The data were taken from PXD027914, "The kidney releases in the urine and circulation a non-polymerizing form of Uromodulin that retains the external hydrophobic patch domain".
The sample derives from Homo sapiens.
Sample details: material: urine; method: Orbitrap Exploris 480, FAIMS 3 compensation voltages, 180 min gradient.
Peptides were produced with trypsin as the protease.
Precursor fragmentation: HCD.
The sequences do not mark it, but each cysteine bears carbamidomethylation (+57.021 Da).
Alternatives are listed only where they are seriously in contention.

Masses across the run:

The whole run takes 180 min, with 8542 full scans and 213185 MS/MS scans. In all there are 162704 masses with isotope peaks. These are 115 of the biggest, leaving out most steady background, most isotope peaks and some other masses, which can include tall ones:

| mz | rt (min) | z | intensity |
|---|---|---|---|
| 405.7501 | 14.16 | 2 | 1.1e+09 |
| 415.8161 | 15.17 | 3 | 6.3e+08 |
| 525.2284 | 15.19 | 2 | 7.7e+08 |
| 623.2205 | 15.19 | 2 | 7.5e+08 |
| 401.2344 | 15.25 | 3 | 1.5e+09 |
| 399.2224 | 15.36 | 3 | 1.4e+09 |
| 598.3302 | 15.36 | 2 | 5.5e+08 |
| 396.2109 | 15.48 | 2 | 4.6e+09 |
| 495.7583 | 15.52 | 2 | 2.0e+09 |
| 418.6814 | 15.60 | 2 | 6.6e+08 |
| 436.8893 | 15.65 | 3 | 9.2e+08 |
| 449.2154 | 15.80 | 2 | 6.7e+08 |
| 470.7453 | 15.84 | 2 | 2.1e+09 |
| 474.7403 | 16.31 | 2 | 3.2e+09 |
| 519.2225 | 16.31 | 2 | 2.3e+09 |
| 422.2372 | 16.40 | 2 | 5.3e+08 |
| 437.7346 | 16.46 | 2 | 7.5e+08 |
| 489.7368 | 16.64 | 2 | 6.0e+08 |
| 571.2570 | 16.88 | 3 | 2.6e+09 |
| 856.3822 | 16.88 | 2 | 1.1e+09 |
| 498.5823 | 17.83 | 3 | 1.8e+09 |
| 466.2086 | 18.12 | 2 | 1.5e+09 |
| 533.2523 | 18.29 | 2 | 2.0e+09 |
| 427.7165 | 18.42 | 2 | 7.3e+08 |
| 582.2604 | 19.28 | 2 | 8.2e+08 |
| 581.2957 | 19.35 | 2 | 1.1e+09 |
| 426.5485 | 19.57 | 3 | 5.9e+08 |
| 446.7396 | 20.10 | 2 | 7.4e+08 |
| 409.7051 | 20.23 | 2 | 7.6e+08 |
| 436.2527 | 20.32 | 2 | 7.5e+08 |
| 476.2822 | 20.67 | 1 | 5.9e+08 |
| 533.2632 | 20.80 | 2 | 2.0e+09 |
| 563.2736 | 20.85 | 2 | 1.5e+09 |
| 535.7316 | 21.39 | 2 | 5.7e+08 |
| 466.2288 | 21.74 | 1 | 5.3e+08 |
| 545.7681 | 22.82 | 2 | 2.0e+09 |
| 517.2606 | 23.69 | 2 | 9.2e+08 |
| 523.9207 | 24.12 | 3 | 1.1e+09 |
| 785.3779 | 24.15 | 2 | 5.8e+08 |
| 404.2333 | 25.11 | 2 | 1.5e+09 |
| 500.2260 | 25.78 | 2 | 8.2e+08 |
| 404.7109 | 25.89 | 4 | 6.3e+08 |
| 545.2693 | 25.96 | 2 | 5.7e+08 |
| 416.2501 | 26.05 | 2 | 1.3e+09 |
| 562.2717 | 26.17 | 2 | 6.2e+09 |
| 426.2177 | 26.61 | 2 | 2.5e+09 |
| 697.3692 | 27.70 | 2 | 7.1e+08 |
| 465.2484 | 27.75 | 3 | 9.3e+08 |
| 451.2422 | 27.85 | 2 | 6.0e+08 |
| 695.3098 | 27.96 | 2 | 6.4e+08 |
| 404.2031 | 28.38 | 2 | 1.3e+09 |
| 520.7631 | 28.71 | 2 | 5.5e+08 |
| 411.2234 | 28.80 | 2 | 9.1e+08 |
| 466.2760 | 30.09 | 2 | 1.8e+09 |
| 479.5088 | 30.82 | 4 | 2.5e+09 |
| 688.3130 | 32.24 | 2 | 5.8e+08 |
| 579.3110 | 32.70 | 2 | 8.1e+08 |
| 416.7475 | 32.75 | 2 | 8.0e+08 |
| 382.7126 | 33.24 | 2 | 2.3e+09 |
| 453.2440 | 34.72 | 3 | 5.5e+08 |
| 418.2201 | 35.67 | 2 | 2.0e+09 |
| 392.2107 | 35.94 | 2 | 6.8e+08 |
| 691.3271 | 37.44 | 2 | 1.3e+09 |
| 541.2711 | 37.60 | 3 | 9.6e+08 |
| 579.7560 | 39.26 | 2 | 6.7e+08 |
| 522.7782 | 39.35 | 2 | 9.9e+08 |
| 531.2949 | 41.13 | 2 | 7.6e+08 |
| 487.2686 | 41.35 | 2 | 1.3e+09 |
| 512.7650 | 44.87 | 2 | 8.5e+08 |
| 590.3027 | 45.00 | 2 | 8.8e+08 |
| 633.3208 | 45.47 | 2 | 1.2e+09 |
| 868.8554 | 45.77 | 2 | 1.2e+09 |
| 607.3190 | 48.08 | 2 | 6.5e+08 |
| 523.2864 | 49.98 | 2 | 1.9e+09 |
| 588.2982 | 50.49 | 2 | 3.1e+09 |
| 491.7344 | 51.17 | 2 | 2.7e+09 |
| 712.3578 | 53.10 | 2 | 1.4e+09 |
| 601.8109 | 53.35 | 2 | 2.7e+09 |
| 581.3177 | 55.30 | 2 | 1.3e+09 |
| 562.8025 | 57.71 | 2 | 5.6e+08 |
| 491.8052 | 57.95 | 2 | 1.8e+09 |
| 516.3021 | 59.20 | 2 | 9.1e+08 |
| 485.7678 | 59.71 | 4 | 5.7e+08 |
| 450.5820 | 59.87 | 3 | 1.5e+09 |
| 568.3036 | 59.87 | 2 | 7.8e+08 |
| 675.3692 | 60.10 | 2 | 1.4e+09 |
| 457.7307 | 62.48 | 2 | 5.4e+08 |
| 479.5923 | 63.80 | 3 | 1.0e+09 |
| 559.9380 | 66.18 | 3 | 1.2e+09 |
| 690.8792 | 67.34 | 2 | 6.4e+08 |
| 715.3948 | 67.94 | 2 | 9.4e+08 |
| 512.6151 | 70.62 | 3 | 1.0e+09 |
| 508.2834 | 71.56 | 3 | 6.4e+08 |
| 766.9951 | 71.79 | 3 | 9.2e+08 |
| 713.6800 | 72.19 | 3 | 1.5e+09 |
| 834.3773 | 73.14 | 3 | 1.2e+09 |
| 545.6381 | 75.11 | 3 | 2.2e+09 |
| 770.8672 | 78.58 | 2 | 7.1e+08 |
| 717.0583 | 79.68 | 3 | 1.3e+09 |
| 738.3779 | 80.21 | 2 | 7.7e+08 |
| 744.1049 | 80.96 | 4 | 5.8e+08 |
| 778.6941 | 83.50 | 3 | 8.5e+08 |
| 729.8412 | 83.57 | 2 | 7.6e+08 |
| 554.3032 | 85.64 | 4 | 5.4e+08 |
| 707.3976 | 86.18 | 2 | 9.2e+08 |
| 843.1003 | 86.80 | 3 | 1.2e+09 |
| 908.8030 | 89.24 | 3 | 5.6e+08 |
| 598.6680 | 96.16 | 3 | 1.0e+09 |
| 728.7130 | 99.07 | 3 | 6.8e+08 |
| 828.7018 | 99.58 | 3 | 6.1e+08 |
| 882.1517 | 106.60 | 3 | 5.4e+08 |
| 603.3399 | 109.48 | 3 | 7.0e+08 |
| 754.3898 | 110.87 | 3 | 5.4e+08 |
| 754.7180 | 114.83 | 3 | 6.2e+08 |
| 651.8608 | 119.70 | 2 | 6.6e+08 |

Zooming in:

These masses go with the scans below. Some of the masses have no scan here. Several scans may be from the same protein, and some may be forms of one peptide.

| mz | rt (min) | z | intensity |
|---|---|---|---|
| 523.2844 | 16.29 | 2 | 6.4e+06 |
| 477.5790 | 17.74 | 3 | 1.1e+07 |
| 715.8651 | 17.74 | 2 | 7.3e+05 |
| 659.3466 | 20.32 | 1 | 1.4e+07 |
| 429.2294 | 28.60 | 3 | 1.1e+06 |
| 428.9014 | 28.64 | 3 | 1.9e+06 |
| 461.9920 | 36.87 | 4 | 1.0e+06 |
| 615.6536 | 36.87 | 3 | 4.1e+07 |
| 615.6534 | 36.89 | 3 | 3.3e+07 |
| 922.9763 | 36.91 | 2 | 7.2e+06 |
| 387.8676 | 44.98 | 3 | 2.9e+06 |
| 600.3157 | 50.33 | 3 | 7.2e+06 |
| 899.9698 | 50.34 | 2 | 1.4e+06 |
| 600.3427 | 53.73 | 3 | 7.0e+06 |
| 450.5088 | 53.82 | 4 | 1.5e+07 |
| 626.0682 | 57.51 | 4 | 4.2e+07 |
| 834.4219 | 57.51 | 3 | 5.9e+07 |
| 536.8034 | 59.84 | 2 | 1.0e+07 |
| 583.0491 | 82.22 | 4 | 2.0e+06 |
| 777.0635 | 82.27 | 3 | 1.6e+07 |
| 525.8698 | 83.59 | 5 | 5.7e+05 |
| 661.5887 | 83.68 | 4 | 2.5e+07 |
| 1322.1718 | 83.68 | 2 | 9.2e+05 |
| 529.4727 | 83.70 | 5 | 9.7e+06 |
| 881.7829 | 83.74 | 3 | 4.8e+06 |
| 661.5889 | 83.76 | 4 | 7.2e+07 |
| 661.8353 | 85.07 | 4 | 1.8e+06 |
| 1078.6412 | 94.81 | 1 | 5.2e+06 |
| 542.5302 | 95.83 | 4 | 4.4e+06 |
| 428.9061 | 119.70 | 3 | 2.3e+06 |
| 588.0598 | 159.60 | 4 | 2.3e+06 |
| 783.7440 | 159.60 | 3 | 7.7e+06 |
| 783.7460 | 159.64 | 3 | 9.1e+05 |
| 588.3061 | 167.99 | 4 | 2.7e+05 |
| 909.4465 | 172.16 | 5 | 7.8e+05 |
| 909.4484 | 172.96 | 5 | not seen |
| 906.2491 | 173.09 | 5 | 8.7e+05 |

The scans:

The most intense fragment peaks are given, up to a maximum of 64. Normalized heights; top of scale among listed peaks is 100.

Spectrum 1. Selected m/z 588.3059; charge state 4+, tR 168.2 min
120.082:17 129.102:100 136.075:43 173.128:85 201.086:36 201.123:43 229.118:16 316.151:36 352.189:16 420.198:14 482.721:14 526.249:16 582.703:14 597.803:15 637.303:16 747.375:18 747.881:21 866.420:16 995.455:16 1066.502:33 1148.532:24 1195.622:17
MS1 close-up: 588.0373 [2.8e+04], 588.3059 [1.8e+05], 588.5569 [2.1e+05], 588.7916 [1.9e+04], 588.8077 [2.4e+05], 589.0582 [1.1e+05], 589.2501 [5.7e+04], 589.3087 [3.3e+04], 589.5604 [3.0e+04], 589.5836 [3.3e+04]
Peaks accounted for:
  129.102 y1-H2O+
  173.128 a2+
  136.075 immonium Y
  201.123 b2+
  201.086 internal-AE
  316.151 b3+
  1066.502 y9+
  747.881 y13++ isotope
  747.375 y13++
  352.189 y6++
  526.249 b5-H2O+
  866.420 y7+
  995.455 y8+
  229.118 internal-LD
  597.803 y10++
Candidate: SLDLDSIIAEVKAQ[Deamidated]YEDIAQK
Certainty: fairly confident

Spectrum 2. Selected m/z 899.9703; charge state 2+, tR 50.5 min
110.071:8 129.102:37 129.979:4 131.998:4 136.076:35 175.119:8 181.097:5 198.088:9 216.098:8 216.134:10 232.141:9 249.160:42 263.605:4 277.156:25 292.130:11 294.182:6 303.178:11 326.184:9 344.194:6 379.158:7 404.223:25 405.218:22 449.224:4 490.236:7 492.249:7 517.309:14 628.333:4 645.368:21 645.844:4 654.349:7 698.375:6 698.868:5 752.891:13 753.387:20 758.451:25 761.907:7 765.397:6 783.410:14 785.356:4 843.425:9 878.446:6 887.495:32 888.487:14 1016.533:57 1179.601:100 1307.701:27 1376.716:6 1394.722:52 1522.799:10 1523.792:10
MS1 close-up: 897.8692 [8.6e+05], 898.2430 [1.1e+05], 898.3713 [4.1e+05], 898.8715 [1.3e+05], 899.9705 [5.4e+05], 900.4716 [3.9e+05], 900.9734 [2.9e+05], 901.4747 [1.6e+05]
Peaks accounted for:
  1179.601 y10+
  1016.533 y9+
  1394.722 y12+
  249.160 a2+
  136.076 immonium Y
  887.495 y8+
  1307.701 y11+
  758.451 y7+
  277.156 b2+
  404.223 y4+
  405.218 b3+
  645.368 y6+
  753.387 y13-NH3++
  517.309 y5+
  783.410 b6+
  752.891 y13-H2O++
  303.178 y3+
  292.130 internal-YQ
  1523.792 y13+ isotope
  216.134 internal-SK
  1522.799 y13+
  232.141 y2+
  198.088 internal-QS-H2O
  843.425 y14++
  326.184 internal-QSK-H2O
  175.119 y1+
  216.098 internal-QS
  761.907 y13++
  492.249 b4+
  654.349 y11++
  1376.716 y12-H2O+
  344.194 internal-QSK
  698.375 b11++
  765.397 b6-H2O+
  645.844 y11-NH3++
  628.333 y6-NH3+
Candidate: LYQSKYEELQITAGR
Certainty: confident

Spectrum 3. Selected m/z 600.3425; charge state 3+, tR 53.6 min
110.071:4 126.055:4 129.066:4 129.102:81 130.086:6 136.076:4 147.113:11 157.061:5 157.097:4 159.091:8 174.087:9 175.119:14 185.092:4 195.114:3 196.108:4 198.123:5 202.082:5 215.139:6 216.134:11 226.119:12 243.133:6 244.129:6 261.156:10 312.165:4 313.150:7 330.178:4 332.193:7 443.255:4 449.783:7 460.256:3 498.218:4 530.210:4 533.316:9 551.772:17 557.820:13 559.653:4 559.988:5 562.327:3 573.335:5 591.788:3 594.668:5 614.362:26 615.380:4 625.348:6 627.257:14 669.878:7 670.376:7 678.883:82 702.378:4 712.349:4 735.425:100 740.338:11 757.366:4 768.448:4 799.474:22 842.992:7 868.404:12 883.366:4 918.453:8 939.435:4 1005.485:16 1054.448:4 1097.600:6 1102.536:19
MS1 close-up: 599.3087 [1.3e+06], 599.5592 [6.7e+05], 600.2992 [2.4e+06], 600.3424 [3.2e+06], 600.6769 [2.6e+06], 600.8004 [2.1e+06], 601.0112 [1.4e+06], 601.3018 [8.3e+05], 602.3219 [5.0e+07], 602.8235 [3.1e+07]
Peaks accounted for:
  735.425 y12++
  678.883 y11++
  614.362 y10++
  799.474 y13++
  175.119 y1+
  557.820 y9++
  216.134 internal-SK
  174.087 a2+
  533.316 y13+++
  669.878 y11-H2O++
  670.376 y11-NH3++
  313.150 b3-NH3+
  449.783 y7++
  842.992 y14++
  243.133 internal-IE
  1097.600 y9-NH3+
  215.139 internal-IE-CO
  594.668 precursor-NH3+++
  202.082 b2+
  198.123 internal-SK-H2O
  768.448 y6-NH3+
  330.178 b3+
  312.165 b3-H2O+
  562.327 y14+++
Candidate: NSKIEISELNRVIQR
Certainty: confident

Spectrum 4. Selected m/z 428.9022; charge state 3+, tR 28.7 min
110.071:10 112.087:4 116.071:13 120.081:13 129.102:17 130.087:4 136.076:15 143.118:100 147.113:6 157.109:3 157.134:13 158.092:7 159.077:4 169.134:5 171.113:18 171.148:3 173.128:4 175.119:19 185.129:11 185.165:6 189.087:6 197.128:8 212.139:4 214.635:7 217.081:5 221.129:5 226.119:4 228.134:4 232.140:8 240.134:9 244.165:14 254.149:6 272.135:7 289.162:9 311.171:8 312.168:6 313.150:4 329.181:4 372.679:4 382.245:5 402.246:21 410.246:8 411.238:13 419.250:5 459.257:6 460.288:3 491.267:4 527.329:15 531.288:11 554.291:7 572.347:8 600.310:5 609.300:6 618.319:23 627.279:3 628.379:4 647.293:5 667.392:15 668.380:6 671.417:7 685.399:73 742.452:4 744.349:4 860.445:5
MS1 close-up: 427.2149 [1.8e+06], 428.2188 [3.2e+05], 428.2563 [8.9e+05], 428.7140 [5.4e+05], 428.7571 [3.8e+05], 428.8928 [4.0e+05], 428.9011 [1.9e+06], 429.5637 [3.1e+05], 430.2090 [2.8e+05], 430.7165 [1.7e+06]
Peaks accounted for:
  618.319 y5+
  402.246 y3+
  175.119 y1+
  531.288 y4+
  289.162 y2+
  554.291 b5+
  158.092 y1-NH3+
  272.135 y2-NH3+
  312.168 b3+
  600.310 y5-H2O+
  860.445 y7+
  112.087 immonium R-NH3
  157.109 y1-H2O+
Candidate: NS[Dehydrated]KIEISELNR
Certainty: leaning
Could also be: NSKIE[Dehydrated]ISELNR - doubtful

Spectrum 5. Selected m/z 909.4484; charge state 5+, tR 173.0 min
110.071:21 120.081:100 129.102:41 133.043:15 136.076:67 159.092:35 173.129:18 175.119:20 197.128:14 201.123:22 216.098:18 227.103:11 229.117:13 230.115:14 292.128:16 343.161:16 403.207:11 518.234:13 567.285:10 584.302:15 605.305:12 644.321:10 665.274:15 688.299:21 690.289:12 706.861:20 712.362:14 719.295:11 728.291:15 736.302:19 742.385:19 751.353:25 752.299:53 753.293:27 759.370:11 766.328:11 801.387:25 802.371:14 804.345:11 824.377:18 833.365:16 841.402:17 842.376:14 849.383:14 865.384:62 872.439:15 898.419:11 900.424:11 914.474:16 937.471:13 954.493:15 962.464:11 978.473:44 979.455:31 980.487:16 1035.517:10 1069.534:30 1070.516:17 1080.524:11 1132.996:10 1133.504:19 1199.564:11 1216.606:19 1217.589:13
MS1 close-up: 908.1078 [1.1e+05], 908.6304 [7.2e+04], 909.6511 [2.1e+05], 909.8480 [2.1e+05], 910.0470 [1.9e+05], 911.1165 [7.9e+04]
Peaks accounted for:
  120.081 immonium F
  136.076 immonium Y
  865.384 y7+
  752.299 y6+
  978.473 y8+
  1069.534 b9+
  801.387 y7-CH4SO+
  201.123 a2+
  688.299 y6-CH4SO+
  175.119 y1+
  1216.606 b10+
  216.098 internal-SQ
  824.377 b7-NH3+
  841.402 b7+
  343.161 b3+
  914.474 y8-CH4SO+
  292.128 internal-YQ
  584.302 b5+
  954.493 b8+
  665.274 y5+
  712.362 b6+
  230.115 internal-QT
  229.117 b2+
  937.471 b8-NH3+
  518.234 y4+
  403.207 y3+
  1199.564 b10-NH3+
  567.285 b5-NH3+
Candidate: LDNLQQEIDFLTALYQAELSQMQTQISETNVILSM[Oxidation]DNNR
Certainty: fairly confident

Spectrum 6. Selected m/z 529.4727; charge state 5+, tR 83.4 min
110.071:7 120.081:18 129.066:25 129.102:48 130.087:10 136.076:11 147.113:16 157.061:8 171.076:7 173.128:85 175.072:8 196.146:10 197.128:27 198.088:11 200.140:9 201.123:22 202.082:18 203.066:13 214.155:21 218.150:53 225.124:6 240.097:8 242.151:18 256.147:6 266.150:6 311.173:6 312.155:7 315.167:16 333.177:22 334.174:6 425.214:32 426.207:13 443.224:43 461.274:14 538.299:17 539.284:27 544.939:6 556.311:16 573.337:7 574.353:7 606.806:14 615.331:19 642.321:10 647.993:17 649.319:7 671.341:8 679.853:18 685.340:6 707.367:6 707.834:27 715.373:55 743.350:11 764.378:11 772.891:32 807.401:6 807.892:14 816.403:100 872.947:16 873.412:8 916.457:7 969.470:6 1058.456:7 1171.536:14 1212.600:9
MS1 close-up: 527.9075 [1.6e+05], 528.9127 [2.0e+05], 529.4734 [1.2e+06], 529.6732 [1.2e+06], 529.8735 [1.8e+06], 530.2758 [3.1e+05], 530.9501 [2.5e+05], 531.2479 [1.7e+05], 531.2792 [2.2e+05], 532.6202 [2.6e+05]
Peaks accounted for:
  816.403 y15++
  715.373 y13++
  218.150 y2+
  129.102 y1-H2O+
  443.224 b4+
  772.891 y14++
  425.214 b4-H2O+
  539.284 b5-NH3+
  201.123 y2-NH3+
  333.177 y3+
  214.155 a2+
  615.331 y11++
  242.151 b2+
  202.082 internal-SN
  679.853 y12++
  538.299 b5-H2O+
  556.311 b5+
  872.947 y16++
  315.167 y3-H2O+
  147.113 y1+
  461.274 y4+
  807.892 y15-NH3++
  426.207 b4-NH3+
  203.066 internal-SD
  764.378 y14-NH3++
  130.087 y1-NH3+
  200.140 y2-H2O+
  175.072 internal-SD-CO
  671.341 y12-NH3++
  574.353 y5+
  916.457 y17++
  312.155 b3-NH3+
  807.401 y15-H2O++
  311.173 b3-H2O+
  225.124 b2-NH3+
Candidate: QISNLQQSISDAEQRGENALKDAK
Certainty: confident

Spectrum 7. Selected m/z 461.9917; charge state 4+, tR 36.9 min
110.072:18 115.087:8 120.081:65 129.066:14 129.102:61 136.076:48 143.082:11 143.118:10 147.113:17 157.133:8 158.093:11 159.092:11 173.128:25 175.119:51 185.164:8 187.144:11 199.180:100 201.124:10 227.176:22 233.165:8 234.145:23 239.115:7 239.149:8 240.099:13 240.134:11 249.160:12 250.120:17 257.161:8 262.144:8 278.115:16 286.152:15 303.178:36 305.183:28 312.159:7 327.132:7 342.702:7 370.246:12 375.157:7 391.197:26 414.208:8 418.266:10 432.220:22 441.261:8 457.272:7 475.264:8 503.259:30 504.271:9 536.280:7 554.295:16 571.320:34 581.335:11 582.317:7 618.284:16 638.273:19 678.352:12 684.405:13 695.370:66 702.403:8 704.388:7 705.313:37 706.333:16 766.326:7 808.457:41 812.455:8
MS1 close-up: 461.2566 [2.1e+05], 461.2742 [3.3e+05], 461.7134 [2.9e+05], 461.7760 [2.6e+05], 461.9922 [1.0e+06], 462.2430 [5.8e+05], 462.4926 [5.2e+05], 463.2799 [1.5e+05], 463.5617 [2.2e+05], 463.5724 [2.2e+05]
Peaks accounted for:
  120.081 b2-H2O++
  175.119 y1+
  705.313 y6+
  303.178 y2+
  571.320 b5+
  503.259 y4+
  432.220 y3+
  554.295 b5-NH3+
  618.284 y5+
  286.152 y2-NH3+
  684.405 b6+
  370.246 b3+
  240.134 b2-NH3+
  158.093 y1-NH3+
  812.455 b7+
  414.208 y3-H2O+
  257.161 b2+
  239.149 b2-H2O+
  457.272 b4+
  342.702 b6++
Candidate: KQISNLQQSISDAEQR
Certainty: confident

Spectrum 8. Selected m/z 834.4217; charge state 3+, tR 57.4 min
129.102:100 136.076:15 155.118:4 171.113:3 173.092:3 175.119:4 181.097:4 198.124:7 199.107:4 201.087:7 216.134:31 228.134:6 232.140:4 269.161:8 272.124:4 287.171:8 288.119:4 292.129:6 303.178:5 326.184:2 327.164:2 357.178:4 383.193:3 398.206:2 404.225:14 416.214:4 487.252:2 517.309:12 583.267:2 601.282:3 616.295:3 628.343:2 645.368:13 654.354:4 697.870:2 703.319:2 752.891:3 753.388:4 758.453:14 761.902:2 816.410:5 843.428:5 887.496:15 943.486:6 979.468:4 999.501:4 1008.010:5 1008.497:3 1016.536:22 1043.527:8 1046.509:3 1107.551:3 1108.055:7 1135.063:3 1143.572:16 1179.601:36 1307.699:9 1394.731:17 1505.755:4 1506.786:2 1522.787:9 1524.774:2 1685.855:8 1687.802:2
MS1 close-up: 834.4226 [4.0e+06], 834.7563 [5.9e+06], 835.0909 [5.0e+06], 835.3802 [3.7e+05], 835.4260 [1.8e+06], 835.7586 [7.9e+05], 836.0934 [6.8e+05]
Relative to scan 2, this peptide measures about 702.32 Da heavier. The peaks in common include that scan's y9+, y10+, y11+, y11++, y12+, y13+, y13++ and y14++. Shifted by that mass: that scan's b2+ to 979.468 (b9+ here).
Peaks accounted for:
  1179.601 y10+
  216.134 b2+
  1016.536 y9+
  1394.731 y12+
  1143.572 y20++
  887.496 y8+
  136.076 immonium Y
  758.453 y7+
  404.225 y4+
  645.368 y6+
  517.309 y5+
  1522.787 y13+
  1307.699 y11+
  287.171 b3+
  1685.855 y14+
  1043.527 y18++
  269.161 b3-H2O+
  198.124 b2-H2O+
  201.087 internal-AE
  1108.055 y19++
  943.486 y16++
  292.129 internal-YQ
  843.428 y14++
  1008.010 y17++
  816.410 b8+
  303.178 y3+
  199.107 b2-NH3+
  753.388 y13-NH3++
  416.214 b4+
  175.119 y1+
  979.468 b9+
  232.140 y2+
  654.354 y11++
  272.124 internal-AEA
  1505.755 y13-NH3+
  288.119 internal-AES
  1135.063 y20-NH3++
  616.295 b6+
  173.092 internal-TA
  752.891 y13-H2O++
  628.343 y6-NH3+
  487.252 b5+
  761.902 y13++
  697.870 y12++
  398.206 b4-H2O+
Candidate: SKAEAESLYQSKYEELQITAGR
Certainty: confident

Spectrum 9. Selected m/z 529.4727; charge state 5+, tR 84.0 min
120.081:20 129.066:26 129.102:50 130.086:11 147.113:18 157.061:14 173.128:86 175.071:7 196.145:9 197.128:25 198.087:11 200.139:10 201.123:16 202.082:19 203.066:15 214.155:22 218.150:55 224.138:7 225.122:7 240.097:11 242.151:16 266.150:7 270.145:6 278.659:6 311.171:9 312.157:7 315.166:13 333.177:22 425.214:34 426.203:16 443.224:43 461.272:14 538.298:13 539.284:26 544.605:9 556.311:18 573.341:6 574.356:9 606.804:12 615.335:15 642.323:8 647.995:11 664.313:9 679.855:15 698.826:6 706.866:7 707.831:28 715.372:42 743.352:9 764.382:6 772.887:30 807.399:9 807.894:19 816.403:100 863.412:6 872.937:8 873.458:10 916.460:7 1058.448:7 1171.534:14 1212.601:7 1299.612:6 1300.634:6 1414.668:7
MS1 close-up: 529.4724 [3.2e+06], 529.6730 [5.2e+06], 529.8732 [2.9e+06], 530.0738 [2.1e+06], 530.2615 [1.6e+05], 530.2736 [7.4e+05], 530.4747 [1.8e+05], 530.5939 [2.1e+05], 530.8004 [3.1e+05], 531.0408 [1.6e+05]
Same precursor as scan 6. Shared peaks include scan 6's y5+, y11++, y12++, y13++, y14++, y15++, y16++ and y17++.
Peaks accounted for:
  816.403 y15++
  218.150 y2+
  129.102 y1-H2O+
  443.224 b4+
  715.372 y13++
  425.214 b4-H2O+
  772.887 y14++
  539.284 b5-NH3+
  333.177 y3+
  214.155 a2+
  202.082 internal-SN
  807.894 y15-NH3++
  556.311 b5+
  147.113 y1+
  201.123 y2-NH3+
  242.151 b2+
  679.855 y12++
  615.335 y11++
  203.066 internal-SD
  461.272 y4+
  315.166 y3-H2O+
  538.298 b5-H2O+
  130.086 y1-NH3+
  200.139 y2-H2O+
  544.605 y15+++
  311.171 b3-H2O+
  574.356 y5+
  807.399 y15-H2O++
  872.937 y16++
  175.071 internal-SD-CO
  916.460 y17++
  706.866 y13-NH3++
  312.157 b3-NH3+
  1414.668 b13+
  225.122 b2-NH3+
  224.138 b2-H2O+
Candidate: QISNLQQSISDAEQRGENALKDAK
Certainty: confident

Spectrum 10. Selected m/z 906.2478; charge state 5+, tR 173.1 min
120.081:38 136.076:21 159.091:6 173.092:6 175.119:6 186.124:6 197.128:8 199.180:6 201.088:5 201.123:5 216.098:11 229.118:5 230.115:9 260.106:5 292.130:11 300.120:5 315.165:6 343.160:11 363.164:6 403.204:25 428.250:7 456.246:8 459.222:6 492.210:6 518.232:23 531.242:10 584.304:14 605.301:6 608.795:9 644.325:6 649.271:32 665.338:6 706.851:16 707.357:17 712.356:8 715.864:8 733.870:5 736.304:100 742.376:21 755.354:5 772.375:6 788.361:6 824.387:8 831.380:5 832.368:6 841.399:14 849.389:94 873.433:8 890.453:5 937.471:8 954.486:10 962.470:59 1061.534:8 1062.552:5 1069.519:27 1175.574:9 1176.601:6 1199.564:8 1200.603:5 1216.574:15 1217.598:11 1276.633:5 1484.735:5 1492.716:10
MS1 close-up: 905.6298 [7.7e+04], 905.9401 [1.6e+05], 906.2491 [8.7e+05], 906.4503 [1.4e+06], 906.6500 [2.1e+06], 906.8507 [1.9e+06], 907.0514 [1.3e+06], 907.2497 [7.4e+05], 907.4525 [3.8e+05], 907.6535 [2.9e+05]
Relative to scan 5, the neutral mass is about 16.00 Da lighter. Recurring here: that scan's b5+, b6+, b7+, b8+, b9+, y1+, y3+ and y4+. Moved by the same mass: scan 5's y5+ to 649.271, y6+ to 736.304, y7+ to 849.389, y8+ to 962.470.
Peaks accounted for:
  736.304 y6+
  849.389 y7+
  962.470 y8+
  120.081 immonium F
  649.271 y5+
  1069.519 b9+
  403.204 y3+
  518.232 y4+
  136.076 immonium Y
  1216.574 b10+
  584.304 b5+
  841.399 b7+
  343.160 b3+
  292.130 internal-YQ
  216.098 internal-SQ
  1492.716 y13+
  954.486 b8+
  1175.574 y10+
  230.115 internal-QT
  1061.534 y9+
  456.246 b4+
  1199.564 b10-NH3+
  937.471 b8-NH3+
  712.356 b6+
  824.387 b7-NH3+
  428.250 a4+
  492.210 internal-YQAE
  315.165 a3+
  363.164 internal-YQA
  175.119 y1+
  832.368 y7-NH3+
  173.092 internal-TA
  260.106 internal-QM
  1276.633 y11+
  201.123 a2+
  229.118 b2+
  831.380 y7-H2O+
  201.088 internal-AE
  1484.735 b13-NH3+
Candidate: LDNLQQEIDFLTALYQAELSQMQTQISETNVILSMDNNR
Certainty: confident

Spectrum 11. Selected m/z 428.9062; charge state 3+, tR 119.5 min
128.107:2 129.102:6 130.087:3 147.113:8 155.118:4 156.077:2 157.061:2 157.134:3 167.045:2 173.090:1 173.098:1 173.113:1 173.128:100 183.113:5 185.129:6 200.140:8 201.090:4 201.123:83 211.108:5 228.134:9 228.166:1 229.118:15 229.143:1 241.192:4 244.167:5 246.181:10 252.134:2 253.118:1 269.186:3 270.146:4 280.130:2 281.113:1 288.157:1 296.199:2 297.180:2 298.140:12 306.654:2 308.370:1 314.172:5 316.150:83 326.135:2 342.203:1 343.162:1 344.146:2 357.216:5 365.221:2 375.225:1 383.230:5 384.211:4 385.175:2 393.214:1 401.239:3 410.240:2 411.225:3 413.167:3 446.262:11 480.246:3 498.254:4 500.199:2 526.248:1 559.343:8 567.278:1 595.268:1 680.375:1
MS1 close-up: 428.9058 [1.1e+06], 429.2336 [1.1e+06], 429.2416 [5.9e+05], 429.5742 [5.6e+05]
Peaks accounted for:
  173.128 a2+
  201.123 b2+
  316.150 internal-LDS
  229.118 internal-LD
  298.140 b3+
  446.262 y4+
  246.181 y2+
  559.343 y5+
  147.113 y1+
  129.102 y1-H2O+
  185.129 internal-IA
  357.216 y3-H2O+
  314.172 internal-IAE
  183.113 b2-H2O+
  211.108 internal-LD[Dehydrated]
  383.230 a4+
  270.146 a3+
  498.254 a5+
  411.225 b4+
  130.087 y1-NH3+
  157.134 internal-IA-CO
  413.167 internal-D[Dehydrated]LDS
  280.130 b3-H2O+
  326.135 internal-D[Dehydrated]LD
  375.225 y3+
  393.214 b4-H2O+
  526.248 b5+
  595.268 b6-H2O+
Candidate: SLD[Dehydrated]LDSIIAEVK
Certainty: tentative
Could also be: S[Dehydrated]LDLDSIIAEVK - doubtful; SLDLD[Dehydrated]SIIAEVK - doubtful

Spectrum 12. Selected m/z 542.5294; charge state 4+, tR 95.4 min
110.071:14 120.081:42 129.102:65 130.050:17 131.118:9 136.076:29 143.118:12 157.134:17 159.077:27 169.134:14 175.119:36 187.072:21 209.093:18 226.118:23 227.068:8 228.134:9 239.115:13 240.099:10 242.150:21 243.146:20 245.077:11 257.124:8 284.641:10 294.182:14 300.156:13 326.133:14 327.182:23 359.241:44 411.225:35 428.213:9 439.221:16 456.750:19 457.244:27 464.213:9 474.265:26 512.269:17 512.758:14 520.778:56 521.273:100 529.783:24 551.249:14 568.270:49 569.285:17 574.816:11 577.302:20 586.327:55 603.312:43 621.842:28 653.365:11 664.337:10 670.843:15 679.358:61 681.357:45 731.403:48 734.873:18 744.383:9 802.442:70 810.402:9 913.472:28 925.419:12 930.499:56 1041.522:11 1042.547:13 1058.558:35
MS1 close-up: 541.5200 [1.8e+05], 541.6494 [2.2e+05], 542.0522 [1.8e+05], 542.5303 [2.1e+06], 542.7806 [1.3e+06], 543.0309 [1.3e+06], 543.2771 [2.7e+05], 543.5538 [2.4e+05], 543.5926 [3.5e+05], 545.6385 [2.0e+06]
Peaks accounted for:
  521.273 y9-NH3++
  802.442 y7+
  679.358 y12++
  520.778 y9-H2O++
  930.499 y8+
  586.327 y10++
  568.270 b5+
  731.403 y6+
  681.357 b6+
  359.241 y3+
  603.312 y5+
  175.119 y1+
  1058.558 y9+
  913.472 y8-NH3+
  621.842 y11++
  159.077 internal-DA-CO
  457.244 y4-NH3+
  474.265 y4+
  529.783 y9++
  226.118 b2+
  242.150 internal-LQ
  187.072 internal-DA
  456.750 y8-H2O++
  209.093 b2-NH3+
  734.873 y13-H2O++
  670.843 y12-NH3++
  551.249 b5-NH3+
  300.156 internal-DAL
  925.419 b8+
  1041.522 y9-NH3+
  653.365 a6+
  245.077 internal-ED
  284.641 b5++
  664.337 b6-NH3+
  810.402 b7+
  228.134 internal-LN
  428.213 internal-DALQ
  257.124 internal-QQ
  227.068 internal-ED-H2O
Candidate: N[Ammonia-loss]KLNDLEDALQQAKEDLAR
Certainty: tentative
Could also be: NKLN[Ammonia-loss]DLEDALQQAKEDLAR - doubtful

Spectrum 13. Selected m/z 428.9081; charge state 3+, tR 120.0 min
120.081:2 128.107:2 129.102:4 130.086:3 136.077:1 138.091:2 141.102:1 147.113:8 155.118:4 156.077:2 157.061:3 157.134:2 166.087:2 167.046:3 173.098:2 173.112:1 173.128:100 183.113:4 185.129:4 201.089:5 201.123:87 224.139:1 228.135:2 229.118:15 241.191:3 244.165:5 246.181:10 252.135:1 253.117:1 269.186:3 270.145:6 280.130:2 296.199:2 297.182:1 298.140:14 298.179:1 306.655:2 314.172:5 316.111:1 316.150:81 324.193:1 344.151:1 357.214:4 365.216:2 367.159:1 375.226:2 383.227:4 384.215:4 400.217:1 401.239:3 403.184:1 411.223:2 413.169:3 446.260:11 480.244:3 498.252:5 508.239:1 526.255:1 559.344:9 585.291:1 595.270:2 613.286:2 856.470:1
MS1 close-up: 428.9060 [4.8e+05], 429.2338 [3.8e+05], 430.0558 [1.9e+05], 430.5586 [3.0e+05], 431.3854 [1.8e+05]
Peaks accounted for:
  173.128 a2+
  201.123 b2+
  316.150 internal-LDS
  229.118 internal-LD
  298.140 b3+
  446.260 y4+
  246.181 y2+
  559.344 y5+
  147.113 y1+
  270.145 a3+
  314.172 internal-IAE
  498.252 a5+
  129.102 y1-H2O+
  383.227 a4+
  185.129 internal-IA
  357.214 y3-H2O+
  183.113 b2-H2O+
  130.086 y1-NH3+
  413.169 internal-D[Dehydrated]LDS
  157.134 internal-IA-CO
  375.226 y3+
  280.130 b3-H2O+
  411.223 b4+
  613.286 b6+
  595.270 b6-H2O+
  526.255 b5+
  585.291 a6+
  856.470 y8-H2O+
  324.193 internal-LD[Dehydrated]L
  508.239 b5-H2O+
Candidate: SLD[Dehydrated]LDSIIAEVK
Certainty: tentative
Could also be: SLDLD[Dehydrated]SIIAEVK - doubtful; S[Dehydrated]LDLDSIIAEVK - doubtful

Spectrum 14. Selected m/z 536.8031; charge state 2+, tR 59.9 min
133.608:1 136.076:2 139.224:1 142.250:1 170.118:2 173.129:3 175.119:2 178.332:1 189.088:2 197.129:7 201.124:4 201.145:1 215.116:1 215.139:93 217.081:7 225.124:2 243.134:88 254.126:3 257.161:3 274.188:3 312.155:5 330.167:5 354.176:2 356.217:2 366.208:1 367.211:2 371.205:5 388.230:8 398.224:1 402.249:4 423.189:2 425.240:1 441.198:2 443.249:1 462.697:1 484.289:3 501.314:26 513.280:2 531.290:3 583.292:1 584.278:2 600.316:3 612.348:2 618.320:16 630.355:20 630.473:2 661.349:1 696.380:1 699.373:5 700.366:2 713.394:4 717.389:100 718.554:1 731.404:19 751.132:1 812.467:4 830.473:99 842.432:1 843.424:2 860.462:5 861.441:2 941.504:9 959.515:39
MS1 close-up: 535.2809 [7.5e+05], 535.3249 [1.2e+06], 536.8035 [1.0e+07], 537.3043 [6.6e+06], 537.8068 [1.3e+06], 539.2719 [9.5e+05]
Peaks accounted for:
  717.389 y6+
  830.473 y7+
  215.139 a2+
  243.134 b2+
  959.515 y8+
  501.314 y4+
  630.355 y5+
  941.504 y8-H2O+
  388.230 y3+
  217.081 internal-SE
  312.155 internal-EIS-H2O
  330.167 internal-EIS
  699.373 y6-H2O+
  371.205 y3-NH3+
  812.467 y7-H2O+
  201.124 internal-IS
  257.161 y2-NH3+
  484.289 y4-NH3+
  173.129 internal-IS-CO
  274.188 y2+
  225.124 b2-H2O+
  356.217 b3+
  700.366 y6-NH3+
  189.088 internal-SE-CO
  612.348 y5-H2O+
  513.280 internal-ELNR
  443.249 b4+
  425.240 b4-H2O+
Candidate: IEISELNRV
Certainty: confident

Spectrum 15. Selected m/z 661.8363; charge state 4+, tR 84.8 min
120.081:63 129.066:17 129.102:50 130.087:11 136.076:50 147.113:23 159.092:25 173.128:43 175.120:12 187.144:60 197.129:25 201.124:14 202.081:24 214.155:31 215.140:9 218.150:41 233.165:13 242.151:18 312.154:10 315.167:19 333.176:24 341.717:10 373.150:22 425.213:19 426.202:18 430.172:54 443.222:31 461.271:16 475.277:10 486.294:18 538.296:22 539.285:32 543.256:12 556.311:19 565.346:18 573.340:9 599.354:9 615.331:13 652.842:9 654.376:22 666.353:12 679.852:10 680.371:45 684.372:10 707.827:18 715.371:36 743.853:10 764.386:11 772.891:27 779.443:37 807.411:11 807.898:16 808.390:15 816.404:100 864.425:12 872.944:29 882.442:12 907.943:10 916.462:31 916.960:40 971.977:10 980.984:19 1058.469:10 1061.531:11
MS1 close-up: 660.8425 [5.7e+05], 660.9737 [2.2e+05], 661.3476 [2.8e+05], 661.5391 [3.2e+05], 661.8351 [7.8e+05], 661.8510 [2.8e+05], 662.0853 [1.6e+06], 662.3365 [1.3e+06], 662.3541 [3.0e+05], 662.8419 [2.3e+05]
Relative to scan 6, the neutral mass is about 0.99 Da heavier. Shared peaks include scan 6's y4+, y11++, y12++, y13++, y14++, y15++, y16++ and y17++.
Peaks accounted for:
  816.404 y15++
  129.102 y1-H2O+
  218.150 y2+
  916.960 y17++ isotope
  715.371 y13++
  539.285 b5-NH3+
  214.155 a2+
  916.462 y17++
  443.222 b4+
  872.944 y16++
  772.891 y14++
  333.176 y3+
  202.081 internal-SN
  147.113 y1+
  538.296 b5-H2O+
  425.213 b4-H2O+
  556.311 b5+
  315.167 y3-H2O+
  980.984 y18++
  242.151 b2+
  426.202 b4-NH3+
  807.898 y15-NH3++
  461.271 y4+
  201.124 y2-NH3+
  615.331 y11++
  882.442 b8-H2O+
  666.353 b6-H2O+
  864.425 y16-NH3++
  764.386 y14-NH3++
  130.087 y1-NH3+
  971.977 y18-H2O++
  684.372 b6+
  312.154 b3-NH3+
  679.852 y12++
  907.943 y17-NH3++
Candidate: QISNLQQ[Deamidated]SISDAEQRGENALKDAK
Certainty: fairly confident
Could also be: QISNLQQSISDAEQRGENALKDAK with an M+1 precursor - doubtful

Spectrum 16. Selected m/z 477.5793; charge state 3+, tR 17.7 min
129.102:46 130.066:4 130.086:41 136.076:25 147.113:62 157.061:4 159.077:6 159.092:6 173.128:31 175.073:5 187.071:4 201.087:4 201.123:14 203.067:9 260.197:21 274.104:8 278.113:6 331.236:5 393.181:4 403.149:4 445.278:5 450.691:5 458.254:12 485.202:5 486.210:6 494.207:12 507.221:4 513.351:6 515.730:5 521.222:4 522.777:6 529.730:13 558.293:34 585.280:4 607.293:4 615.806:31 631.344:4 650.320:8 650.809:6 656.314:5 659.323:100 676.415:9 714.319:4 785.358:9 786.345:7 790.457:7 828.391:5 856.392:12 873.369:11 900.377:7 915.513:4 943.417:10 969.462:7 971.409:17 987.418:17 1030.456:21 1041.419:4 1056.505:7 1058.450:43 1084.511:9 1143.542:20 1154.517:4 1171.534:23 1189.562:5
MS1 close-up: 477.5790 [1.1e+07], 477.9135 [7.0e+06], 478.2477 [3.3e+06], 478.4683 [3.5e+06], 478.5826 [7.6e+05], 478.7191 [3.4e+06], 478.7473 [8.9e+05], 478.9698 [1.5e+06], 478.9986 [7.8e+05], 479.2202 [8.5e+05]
Peaks accounted for:
  659.323 y12++
  147.113 y1+
  129.102 y1-H2O+
  130.086 y1-NH3+
  558.293 y10++
  173.128 a2+
  615.806 y11++
  1171.534 b11+
  260.197 y2+
  1143.542 a11+
  201.123 b2+
  458.254 y8++
  203.067 internal-SD
  650.320 y12-H2O++
  274.104 internal-SDA
  650.809 y12-NH3++
  159.077 internal-DA-CO
  522.777 y9++
  445.278 y4+
  175.073 internal-SD-CO
  331.236 y3+
  201.087 internal-AE
  631.344 y6+
  607.293 y11-NH3++
  187.071 internal-DA
  403.149 internal-SDAE
  1154.517 b11-NH3+
Candidate: ISDAEQRGENALK
Certainty: confident

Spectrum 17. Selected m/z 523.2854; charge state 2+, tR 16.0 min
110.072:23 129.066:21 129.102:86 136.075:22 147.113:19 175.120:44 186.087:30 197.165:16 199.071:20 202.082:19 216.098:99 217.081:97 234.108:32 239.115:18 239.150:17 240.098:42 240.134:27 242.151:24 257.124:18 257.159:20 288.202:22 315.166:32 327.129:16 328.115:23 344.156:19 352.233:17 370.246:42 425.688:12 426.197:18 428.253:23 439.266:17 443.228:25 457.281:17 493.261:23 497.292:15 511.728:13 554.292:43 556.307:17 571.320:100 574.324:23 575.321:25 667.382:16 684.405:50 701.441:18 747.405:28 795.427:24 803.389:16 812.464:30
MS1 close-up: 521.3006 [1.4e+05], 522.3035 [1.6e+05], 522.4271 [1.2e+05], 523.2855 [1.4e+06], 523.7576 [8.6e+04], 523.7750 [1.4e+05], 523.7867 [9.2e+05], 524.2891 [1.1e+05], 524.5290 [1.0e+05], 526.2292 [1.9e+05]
Against scan 7, the neutral mass is about 799.38 Da lighter. Shared peaks include scan 7's b2+, b3+, b4+, b5+, b6+ and b7+.
Peaks accounted for:
  571.320 b5+
  216.098 y2-H2O+
  217.081 y2-NH3+
  684.405 b6+
  554.292 b5-NH3+
  370.246 b3+
  234.108 y2+
  315.166 internal-ISN
  812.464 b7+
  240.134 b2-NH3+
  443.228 internal-QISN
  795.427 b7-NH3+
  242.151 internal-QI
  428.253 internal-ISNL
  257.159 b2+
  344.156 y3-H2O+
  202.082 internal-SN
  257.124 internal-QQ
  352.233 b3-H2O+
  439.266 b4-H2O+
  239.150 b2-H2O+
  457.281 b4+
  667.382 b6-NH3+
Candidate: KQISNLQQS
Certainty: confident

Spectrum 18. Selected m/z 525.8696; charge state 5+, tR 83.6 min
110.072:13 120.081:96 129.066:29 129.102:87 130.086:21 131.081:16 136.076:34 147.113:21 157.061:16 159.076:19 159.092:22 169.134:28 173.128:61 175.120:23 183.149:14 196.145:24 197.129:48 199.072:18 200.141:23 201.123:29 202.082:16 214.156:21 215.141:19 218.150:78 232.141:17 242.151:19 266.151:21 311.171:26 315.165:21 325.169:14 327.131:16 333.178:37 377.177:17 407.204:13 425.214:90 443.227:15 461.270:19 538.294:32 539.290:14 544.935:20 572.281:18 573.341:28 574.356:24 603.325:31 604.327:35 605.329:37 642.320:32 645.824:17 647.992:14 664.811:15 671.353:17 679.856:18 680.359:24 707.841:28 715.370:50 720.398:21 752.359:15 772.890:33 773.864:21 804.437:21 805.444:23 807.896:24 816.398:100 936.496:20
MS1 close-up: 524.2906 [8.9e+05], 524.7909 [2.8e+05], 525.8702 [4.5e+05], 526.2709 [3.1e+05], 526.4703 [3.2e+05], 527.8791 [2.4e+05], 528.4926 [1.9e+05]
Peaks accounted for: none made
Candidate: no reliable match

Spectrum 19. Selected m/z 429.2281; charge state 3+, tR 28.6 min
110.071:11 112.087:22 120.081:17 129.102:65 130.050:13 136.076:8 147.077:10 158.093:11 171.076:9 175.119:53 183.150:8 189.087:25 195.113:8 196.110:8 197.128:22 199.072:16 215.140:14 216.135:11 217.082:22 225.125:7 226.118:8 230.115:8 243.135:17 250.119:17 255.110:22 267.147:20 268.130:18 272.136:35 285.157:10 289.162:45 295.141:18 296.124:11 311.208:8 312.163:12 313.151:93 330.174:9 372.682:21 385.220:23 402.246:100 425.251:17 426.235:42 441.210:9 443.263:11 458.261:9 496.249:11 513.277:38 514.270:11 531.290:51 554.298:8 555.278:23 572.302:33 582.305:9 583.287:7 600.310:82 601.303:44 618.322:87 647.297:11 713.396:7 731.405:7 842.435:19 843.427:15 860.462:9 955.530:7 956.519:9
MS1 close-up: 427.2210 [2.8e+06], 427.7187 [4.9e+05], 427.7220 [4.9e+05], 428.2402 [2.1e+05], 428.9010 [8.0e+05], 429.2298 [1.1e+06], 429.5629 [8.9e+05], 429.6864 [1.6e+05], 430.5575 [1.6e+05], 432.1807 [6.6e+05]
Peaks accounted for: none made
Candidate: unidentified

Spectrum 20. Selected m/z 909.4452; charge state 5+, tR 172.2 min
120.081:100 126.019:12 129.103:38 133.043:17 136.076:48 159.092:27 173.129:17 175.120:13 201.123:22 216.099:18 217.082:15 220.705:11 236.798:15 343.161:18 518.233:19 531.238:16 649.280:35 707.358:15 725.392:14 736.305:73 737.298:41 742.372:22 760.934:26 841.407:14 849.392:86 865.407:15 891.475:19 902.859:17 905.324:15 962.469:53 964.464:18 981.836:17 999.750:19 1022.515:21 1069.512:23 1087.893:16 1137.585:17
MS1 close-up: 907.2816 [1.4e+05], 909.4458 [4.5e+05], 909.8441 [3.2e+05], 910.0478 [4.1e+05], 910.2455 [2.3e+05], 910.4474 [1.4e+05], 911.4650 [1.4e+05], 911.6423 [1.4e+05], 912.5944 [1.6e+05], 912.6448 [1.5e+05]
Same precursor as scan 5. A modification may sit on another residue here, which would move the fragments between the two sites. The peaks in common include scan 5's b3+, b7+, b9+, y1+ and y4+.
Peaks accounted for:
  120.081 immonium F
  849.392 y7+
  736.305 y6+
  962.469 y8+
  136.076 immonium Y
  649.280 y5+
  1069.512 b9+
  201.123 a2+
  518.233 y4+
  343.161 b3+
  216.099 internal-SQ
  217.082 internal-SE
  841.407 b7+
  175.120 y1+
Candidate: LDNLQQEIDFLTALYQAELSQM[Oxidation]QTQISETNVILSMDNNR
Certainty: tentative

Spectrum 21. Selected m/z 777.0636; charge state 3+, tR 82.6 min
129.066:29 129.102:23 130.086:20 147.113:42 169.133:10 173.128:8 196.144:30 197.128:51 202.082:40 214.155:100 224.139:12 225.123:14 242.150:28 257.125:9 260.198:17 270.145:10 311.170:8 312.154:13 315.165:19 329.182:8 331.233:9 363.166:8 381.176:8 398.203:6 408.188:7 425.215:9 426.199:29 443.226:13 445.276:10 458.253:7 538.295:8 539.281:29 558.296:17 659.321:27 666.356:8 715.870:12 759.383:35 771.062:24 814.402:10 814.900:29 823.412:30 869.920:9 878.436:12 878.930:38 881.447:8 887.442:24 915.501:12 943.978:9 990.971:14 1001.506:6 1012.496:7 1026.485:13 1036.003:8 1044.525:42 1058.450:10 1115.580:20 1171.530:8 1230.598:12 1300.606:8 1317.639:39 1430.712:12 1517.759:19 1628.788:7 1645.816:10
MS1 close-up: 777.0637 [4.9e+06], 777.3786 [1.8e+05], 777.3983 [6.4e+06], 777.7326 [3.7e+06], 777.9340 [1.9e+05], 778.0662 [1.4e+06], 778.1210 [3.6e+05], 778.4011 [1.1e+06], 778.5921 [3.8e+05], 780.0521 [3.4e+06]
Relative to scan 6, this peptide measures about 314.16 Da lighter. Recurring here: that scan's b2+, b4+ and y1+. Shifted by that mass, divided by the ion's charge: scan 6's y5+ to 260.198 (y2+ here), y11++ to 458.253 (y8++ here), y13++ to 558.296 (y10++ here), y15++ to 659.321 (y12++ here), y16++ to 715.870 (y13++ here).
Peaks accounted for:
  214.155 a2+
  147.113 y1+
  202.082 internal-SN
  1317.639 y12+
  878.930 y16-NH3++
  759.383 y14++
  823.412 y15++
  814.900 y15-NH3++
  426.199 b4-NH3+
  539.281 b5-NH3+
  242.150 b2+
  659.321 y12++
  887.442 y16++
  771.062 precursor-H2O+++
  129.102 y1-H2O+
  1115.580 y10+
  130.086 y1-NH3+
  1517.759 y14+
  315.165 internal-ISN
  260.198 y2+
  558.296 y10++
  990.971 b18-H2O++
  225.123 b2-NH3+
  1026.485 b19-H2O++
  443.226 b4+
  312.154 b3-NH3+
  224.139 b2-H2O+
  1230.598 y11+
  878.436 b16++
  915.501 y8+
  1430.712 y13+
  715.870 y13++
  814.402 y15-H2O++
  1645.816 y15+
  445.276 y4+
  943.978 y17++
  257.125 internal-QQ
  869.920 b16-NH3++
  425.215 b4-H2O+
  331.233 y3+
  311.170 b3-H2O+
  1036.003 y19-NH3++
  1300.606 y12-NH3+
  329.182 b3+
  666.356 b6-H2O+
  538.295 b5-H2O+
  881.447 b8-H2O+
  458.253 y8++
  1628.788 y15-NH3+
Candidate: QISNLQQSISDAEQRGENALK
Certainty: confident

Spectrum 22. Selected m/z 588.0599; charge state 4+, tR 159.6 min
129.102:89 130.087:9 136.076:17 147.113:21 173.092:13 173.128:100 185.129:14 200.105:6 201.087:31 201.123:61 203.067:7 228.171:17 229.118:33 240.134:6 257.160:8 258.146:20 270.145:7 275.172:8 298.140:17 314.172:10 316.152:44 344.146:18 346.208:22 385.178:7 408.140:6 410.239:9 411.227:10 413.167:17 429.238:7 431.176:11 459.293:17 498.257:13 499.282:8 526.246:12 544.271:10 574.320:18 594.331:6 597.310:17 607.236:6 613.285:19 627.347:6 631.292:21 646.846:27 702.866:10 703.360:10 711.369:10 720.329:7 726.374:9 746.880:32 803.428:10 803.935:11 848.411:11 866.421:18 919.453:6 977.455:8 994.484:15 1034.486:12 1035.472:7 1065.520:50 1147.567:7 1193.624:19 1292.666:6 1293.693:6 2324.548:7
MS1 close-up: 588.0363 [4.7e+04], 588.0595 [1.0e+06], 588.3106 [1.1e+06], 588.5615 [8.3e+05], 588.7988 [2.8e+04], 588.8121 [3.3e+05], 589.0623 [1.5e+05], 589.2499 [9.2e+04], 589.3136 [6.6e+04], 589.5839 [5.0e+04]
Compared with scan 1, this peptide measures about 0.98 Da lighter. Shared peaks include that scan's b2+, b3+ and y7+. Moved by the same mass, divided by the ion's charge: that scan's y8+ to 994.484, y9+ to 1065.520, y10++ to 597.310, y13++ to 746.880.
Peaks accounted for:
  173.128 a2+
  129.102 y1-H2O+
  201.123 b2+
  1065.520 y9+
  316.152 b3+
  229.118 internal-LD
  746.880 y13++
  201.087 internal-AE
  646.846 y11++
  346.208 y3+
  631.292 b6+
  147.113 y1+
  258.146 y2-NH3+
  1193.624 y10+
  613.285 b6-H2O+
  866.421 y7+
  344.146 internal-DLD
  574.320 y5+
  228.171 internal-VK
  459.293 y4+
  136.076 immonium Y
  298.140 b3-H2O+
  597.310 y10++
  994.484 y8+
  185.129 internal-IA
  173.092 internal-AE-CO
  498.257 y13+++
  526.246 b5-H2O+
  803.935 y14++ isotope
  431.176 internal-DLDS
  848.411 y7-H2O+
  703.360 y6+
  314.172 internal-IAE
  711.369 y12++
  803.428 y14++
  411.227 b4-H2O+
  130.087 y1-NH3+
  726.374 b7-H2O+
  257.160 y2-H2O+
  977.455 y8-NH3+
  275.172 y2+
  429.238 b4+
  203.067 internal-DS
  200.105 internal-AQ
  408.140 internal-YED
  1292.666 y11+
Candidate: SLDLDSIIAEVKAQYEDIAQK
Certainty: confident

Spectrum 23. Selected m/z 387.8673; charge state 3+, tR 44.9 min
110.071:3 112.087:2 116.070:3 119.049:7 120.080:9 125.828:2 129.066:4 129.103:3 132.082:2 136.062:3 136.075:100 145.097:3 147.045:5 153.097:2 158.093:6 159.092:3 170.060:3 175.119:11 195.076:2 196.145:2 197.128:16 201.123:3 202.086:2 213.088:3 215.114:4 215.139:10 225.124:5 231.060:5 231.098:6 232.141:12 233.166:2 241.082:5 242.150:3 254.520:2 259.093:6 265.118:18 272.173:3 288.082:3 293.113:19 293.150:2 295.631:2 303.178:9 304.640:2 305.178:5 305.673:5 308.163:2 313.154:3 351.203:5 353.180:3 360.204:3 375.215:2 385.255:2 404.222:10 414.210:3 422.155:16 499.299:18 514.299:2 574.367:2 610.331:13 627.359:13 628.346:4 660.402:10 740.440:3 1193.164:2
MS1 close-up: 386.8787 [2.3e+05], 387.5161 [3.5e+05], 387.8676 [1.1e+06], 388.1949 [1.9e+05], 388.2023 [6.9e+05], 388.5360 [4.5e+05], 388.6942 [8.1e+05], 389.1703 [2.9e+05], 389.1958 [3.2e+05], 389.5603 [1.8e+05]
Compared with scan 2, the neutral mass is about 637.35 Da lighter. Recurring here: that scan's y1+, y2+ and y3+.
Peaks accounted for:
  136.075 immonium Y
  293.113 b2+
  499.299 y5+
  265.118 a2+
  197.128 internal-IT[Dehydrated]
  422.155 b3+
  627.359 y6+
  610.331 y6-NH3+
  232.141 y2+
  175.119 y1+
  303.178 y3+
  259.093 internal-EE
  231.098 internal-EE-CO
  158.093 y1-NH3+
  305.178 y6-H2O++
  241.082 internal-EE-H2O
  129.066 internal-AG
  215.114 y2-NH3+
  740.440 y7+
  242.150 internal-LQ
  112.087 immonium R-NH3
Candidate: YEELQIT[Dehydrated]AGR
Certainty: tentative

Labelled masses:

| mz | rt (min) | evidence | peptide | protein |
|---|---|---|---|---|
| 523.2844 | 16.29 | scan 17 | KQISNLQQS | KRT1 (or a close relative), a contaminant |
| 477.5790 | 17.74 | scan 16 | ISDAEQRGENALK | KRT1 (or a close relative), a contaminant |
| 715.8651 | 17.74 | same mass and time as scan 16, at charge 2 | ISDAEQRGENALK | KRT1 (or a close relative), a contaminant |
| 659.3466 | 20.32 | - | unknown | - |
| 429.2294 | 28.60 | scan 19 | unknown | - |
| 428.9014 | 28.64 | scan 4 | NS[Dehydrated]KIEISELNR (uncertain) | KRT1 (or a close relative), a contaminant, if the peptide is right |
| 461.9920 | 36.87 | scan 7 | KQISNLQQSISDAEQR | KRT1 (or a close relative), a contaminant |
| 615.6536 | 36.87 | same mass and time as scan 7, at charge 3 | KQISNLQQSISDAEQR | KRT1 (or a close relative), a contaminant |
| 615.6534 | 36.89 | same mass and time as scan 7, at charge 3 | KQISNLQQSISDAEQR | KRT1 (or a close relative), a contaminant |
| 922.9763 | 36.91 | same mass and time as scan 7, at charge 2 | KQISNLQQSISDAEQR | KRT1 (or a close relative), a contaminant |
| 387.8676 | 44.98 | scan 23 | YEELQIT[Dehydrated]AGR (uncertain) | KRT1 (or a close relative), a contaminant, if the peptide is right |
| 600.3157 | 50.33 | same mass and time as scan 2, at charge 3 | LYQSKYEELQITAGR | KRT1 (or a close relative), a contaminant |
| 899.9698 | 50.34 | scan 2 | LYQSKYEELQITAGR | KRT1 (or a close relative), a contaminant |
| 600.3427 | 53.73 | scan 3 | NSKIEISELNRVIQR | KRT1 (or a close relative), a contaminant |
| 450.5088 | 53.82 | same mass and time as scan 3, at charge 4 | NSKIEISELNRVIQR | KRT1 (or a close relative), a contaminant |
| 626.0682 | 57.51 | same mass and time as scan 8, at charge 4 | SKAEAESLYQSKYEELQITAGR | KRT1 (or a close relative), a contaminant |
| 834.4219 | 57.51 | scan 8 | SKAEAESLYQSKYEELQITAGR | KRT1 (or a close relative), a contaminant |
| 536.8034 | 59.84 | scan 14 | IEISELNRV | KRT1 (or a close relative), a contaminant |
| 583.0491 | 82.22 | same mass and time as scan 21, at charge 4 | QISNLQQSISDAEQRGENALK | KRT1 (or a close relative), a contaminant |
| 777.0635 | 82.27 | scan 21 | QISNLQQSISDAEQRGENALK | KRT1 (or a close relative), a contaminant |
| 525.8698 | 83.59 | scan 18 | unknown | - |
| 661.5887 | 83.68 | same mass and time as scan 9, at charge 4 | QISNLQQSISDAEQRGENALKDAK | KRT1 (or a close relative), a contaminant |
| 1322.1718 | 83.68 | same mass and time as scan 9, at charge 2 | QISNLQQSISDAEQRGENALKDAK | KRT1 (or a close relative), a contaminant |
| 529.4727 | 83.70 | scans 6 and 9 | QISNLQQSISDAEQRGENALKDAK | KRT1 (or a close relative), a contaminant |
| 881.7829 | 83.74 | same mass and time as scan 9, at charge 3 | QISNLQQSISDAEQRGENALKDAK | KRT1 (or a close relative), a contaminant |
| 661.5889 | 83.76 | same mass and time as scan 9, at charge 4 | QISNLQQSISDAEQRGENALKDAK | KRT1 (or a close relative), a contaminant |
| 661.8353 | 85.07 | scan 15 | QISNLQQ[Deamidated]SISDAEQRGENALKDAK | KRT1 (or a close relative), a contaminant |
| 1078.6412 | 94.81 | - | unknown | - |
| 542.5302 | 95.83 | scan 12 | N[Ammonia-loss]KLNDLEDALQQAKEDLAR (only a guess) | KRT1 (or a close relative), a contaminant, if the peptide is right |
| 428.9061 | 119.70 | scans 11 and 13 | SLD[Dehydrated]LDSIIAEVK (site uncertain) | KRT1 (or a close relative), a contaminant |
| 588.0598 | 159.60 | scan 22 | SLDLDSIIAEVKAQYEDIAQK | KRT1 (or a close relative), a contaminant |
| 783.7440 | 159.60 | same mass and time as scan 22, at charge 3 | SLDLDSIIAEVKAQYEDIAQK | KRT1 (or a close relative), a contaminant |
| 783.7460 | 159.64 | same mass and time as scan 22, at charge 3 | SLDLDSIIAEVKAQYEDIAQK | KRT1 (or a close relative), a contaminant |
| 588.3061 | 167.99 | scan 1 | SLDLDSIIAEVKAQ[Deamidated]YEDIAQK | KRT1 (or a close relative), a contaminant |
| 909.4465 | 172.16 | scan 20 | LDNLQQEIDFLTALYQAELSQM[Oxidation]QTQISETNVILSMDNNR (uncertain) | KRT1 (or a close relative), a contaminant, if the peptide is right |
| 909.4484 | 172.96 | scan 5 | LDNLQQEIDFLTALYQAELSQMQTQISETNVILSM[Oxidation]DNNR | KRT1 (or a close relative), a contaminant |
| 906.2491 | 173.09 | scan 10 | LDNLQQEIDFLTALYQAELSQMQTQISETNVILSMDNNR | KRT1 (or a close relative), a contaminant |

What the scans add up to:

- Scans 1, 2, 3, 5, 6, 7, 8, 9, 10, 11, 13, 14, 15, 16, 17, 21 and 22: 12 peptides of Keratin, type II cytoskeletal 1 (KRT1, P04264), a common contaminant. These scans cover residues 305-386, 393-407 and 417-441 of its 644 residues. 1 of the peptides could also come from a close relative. Scans 4, 12, 20 and 23 may belong here too.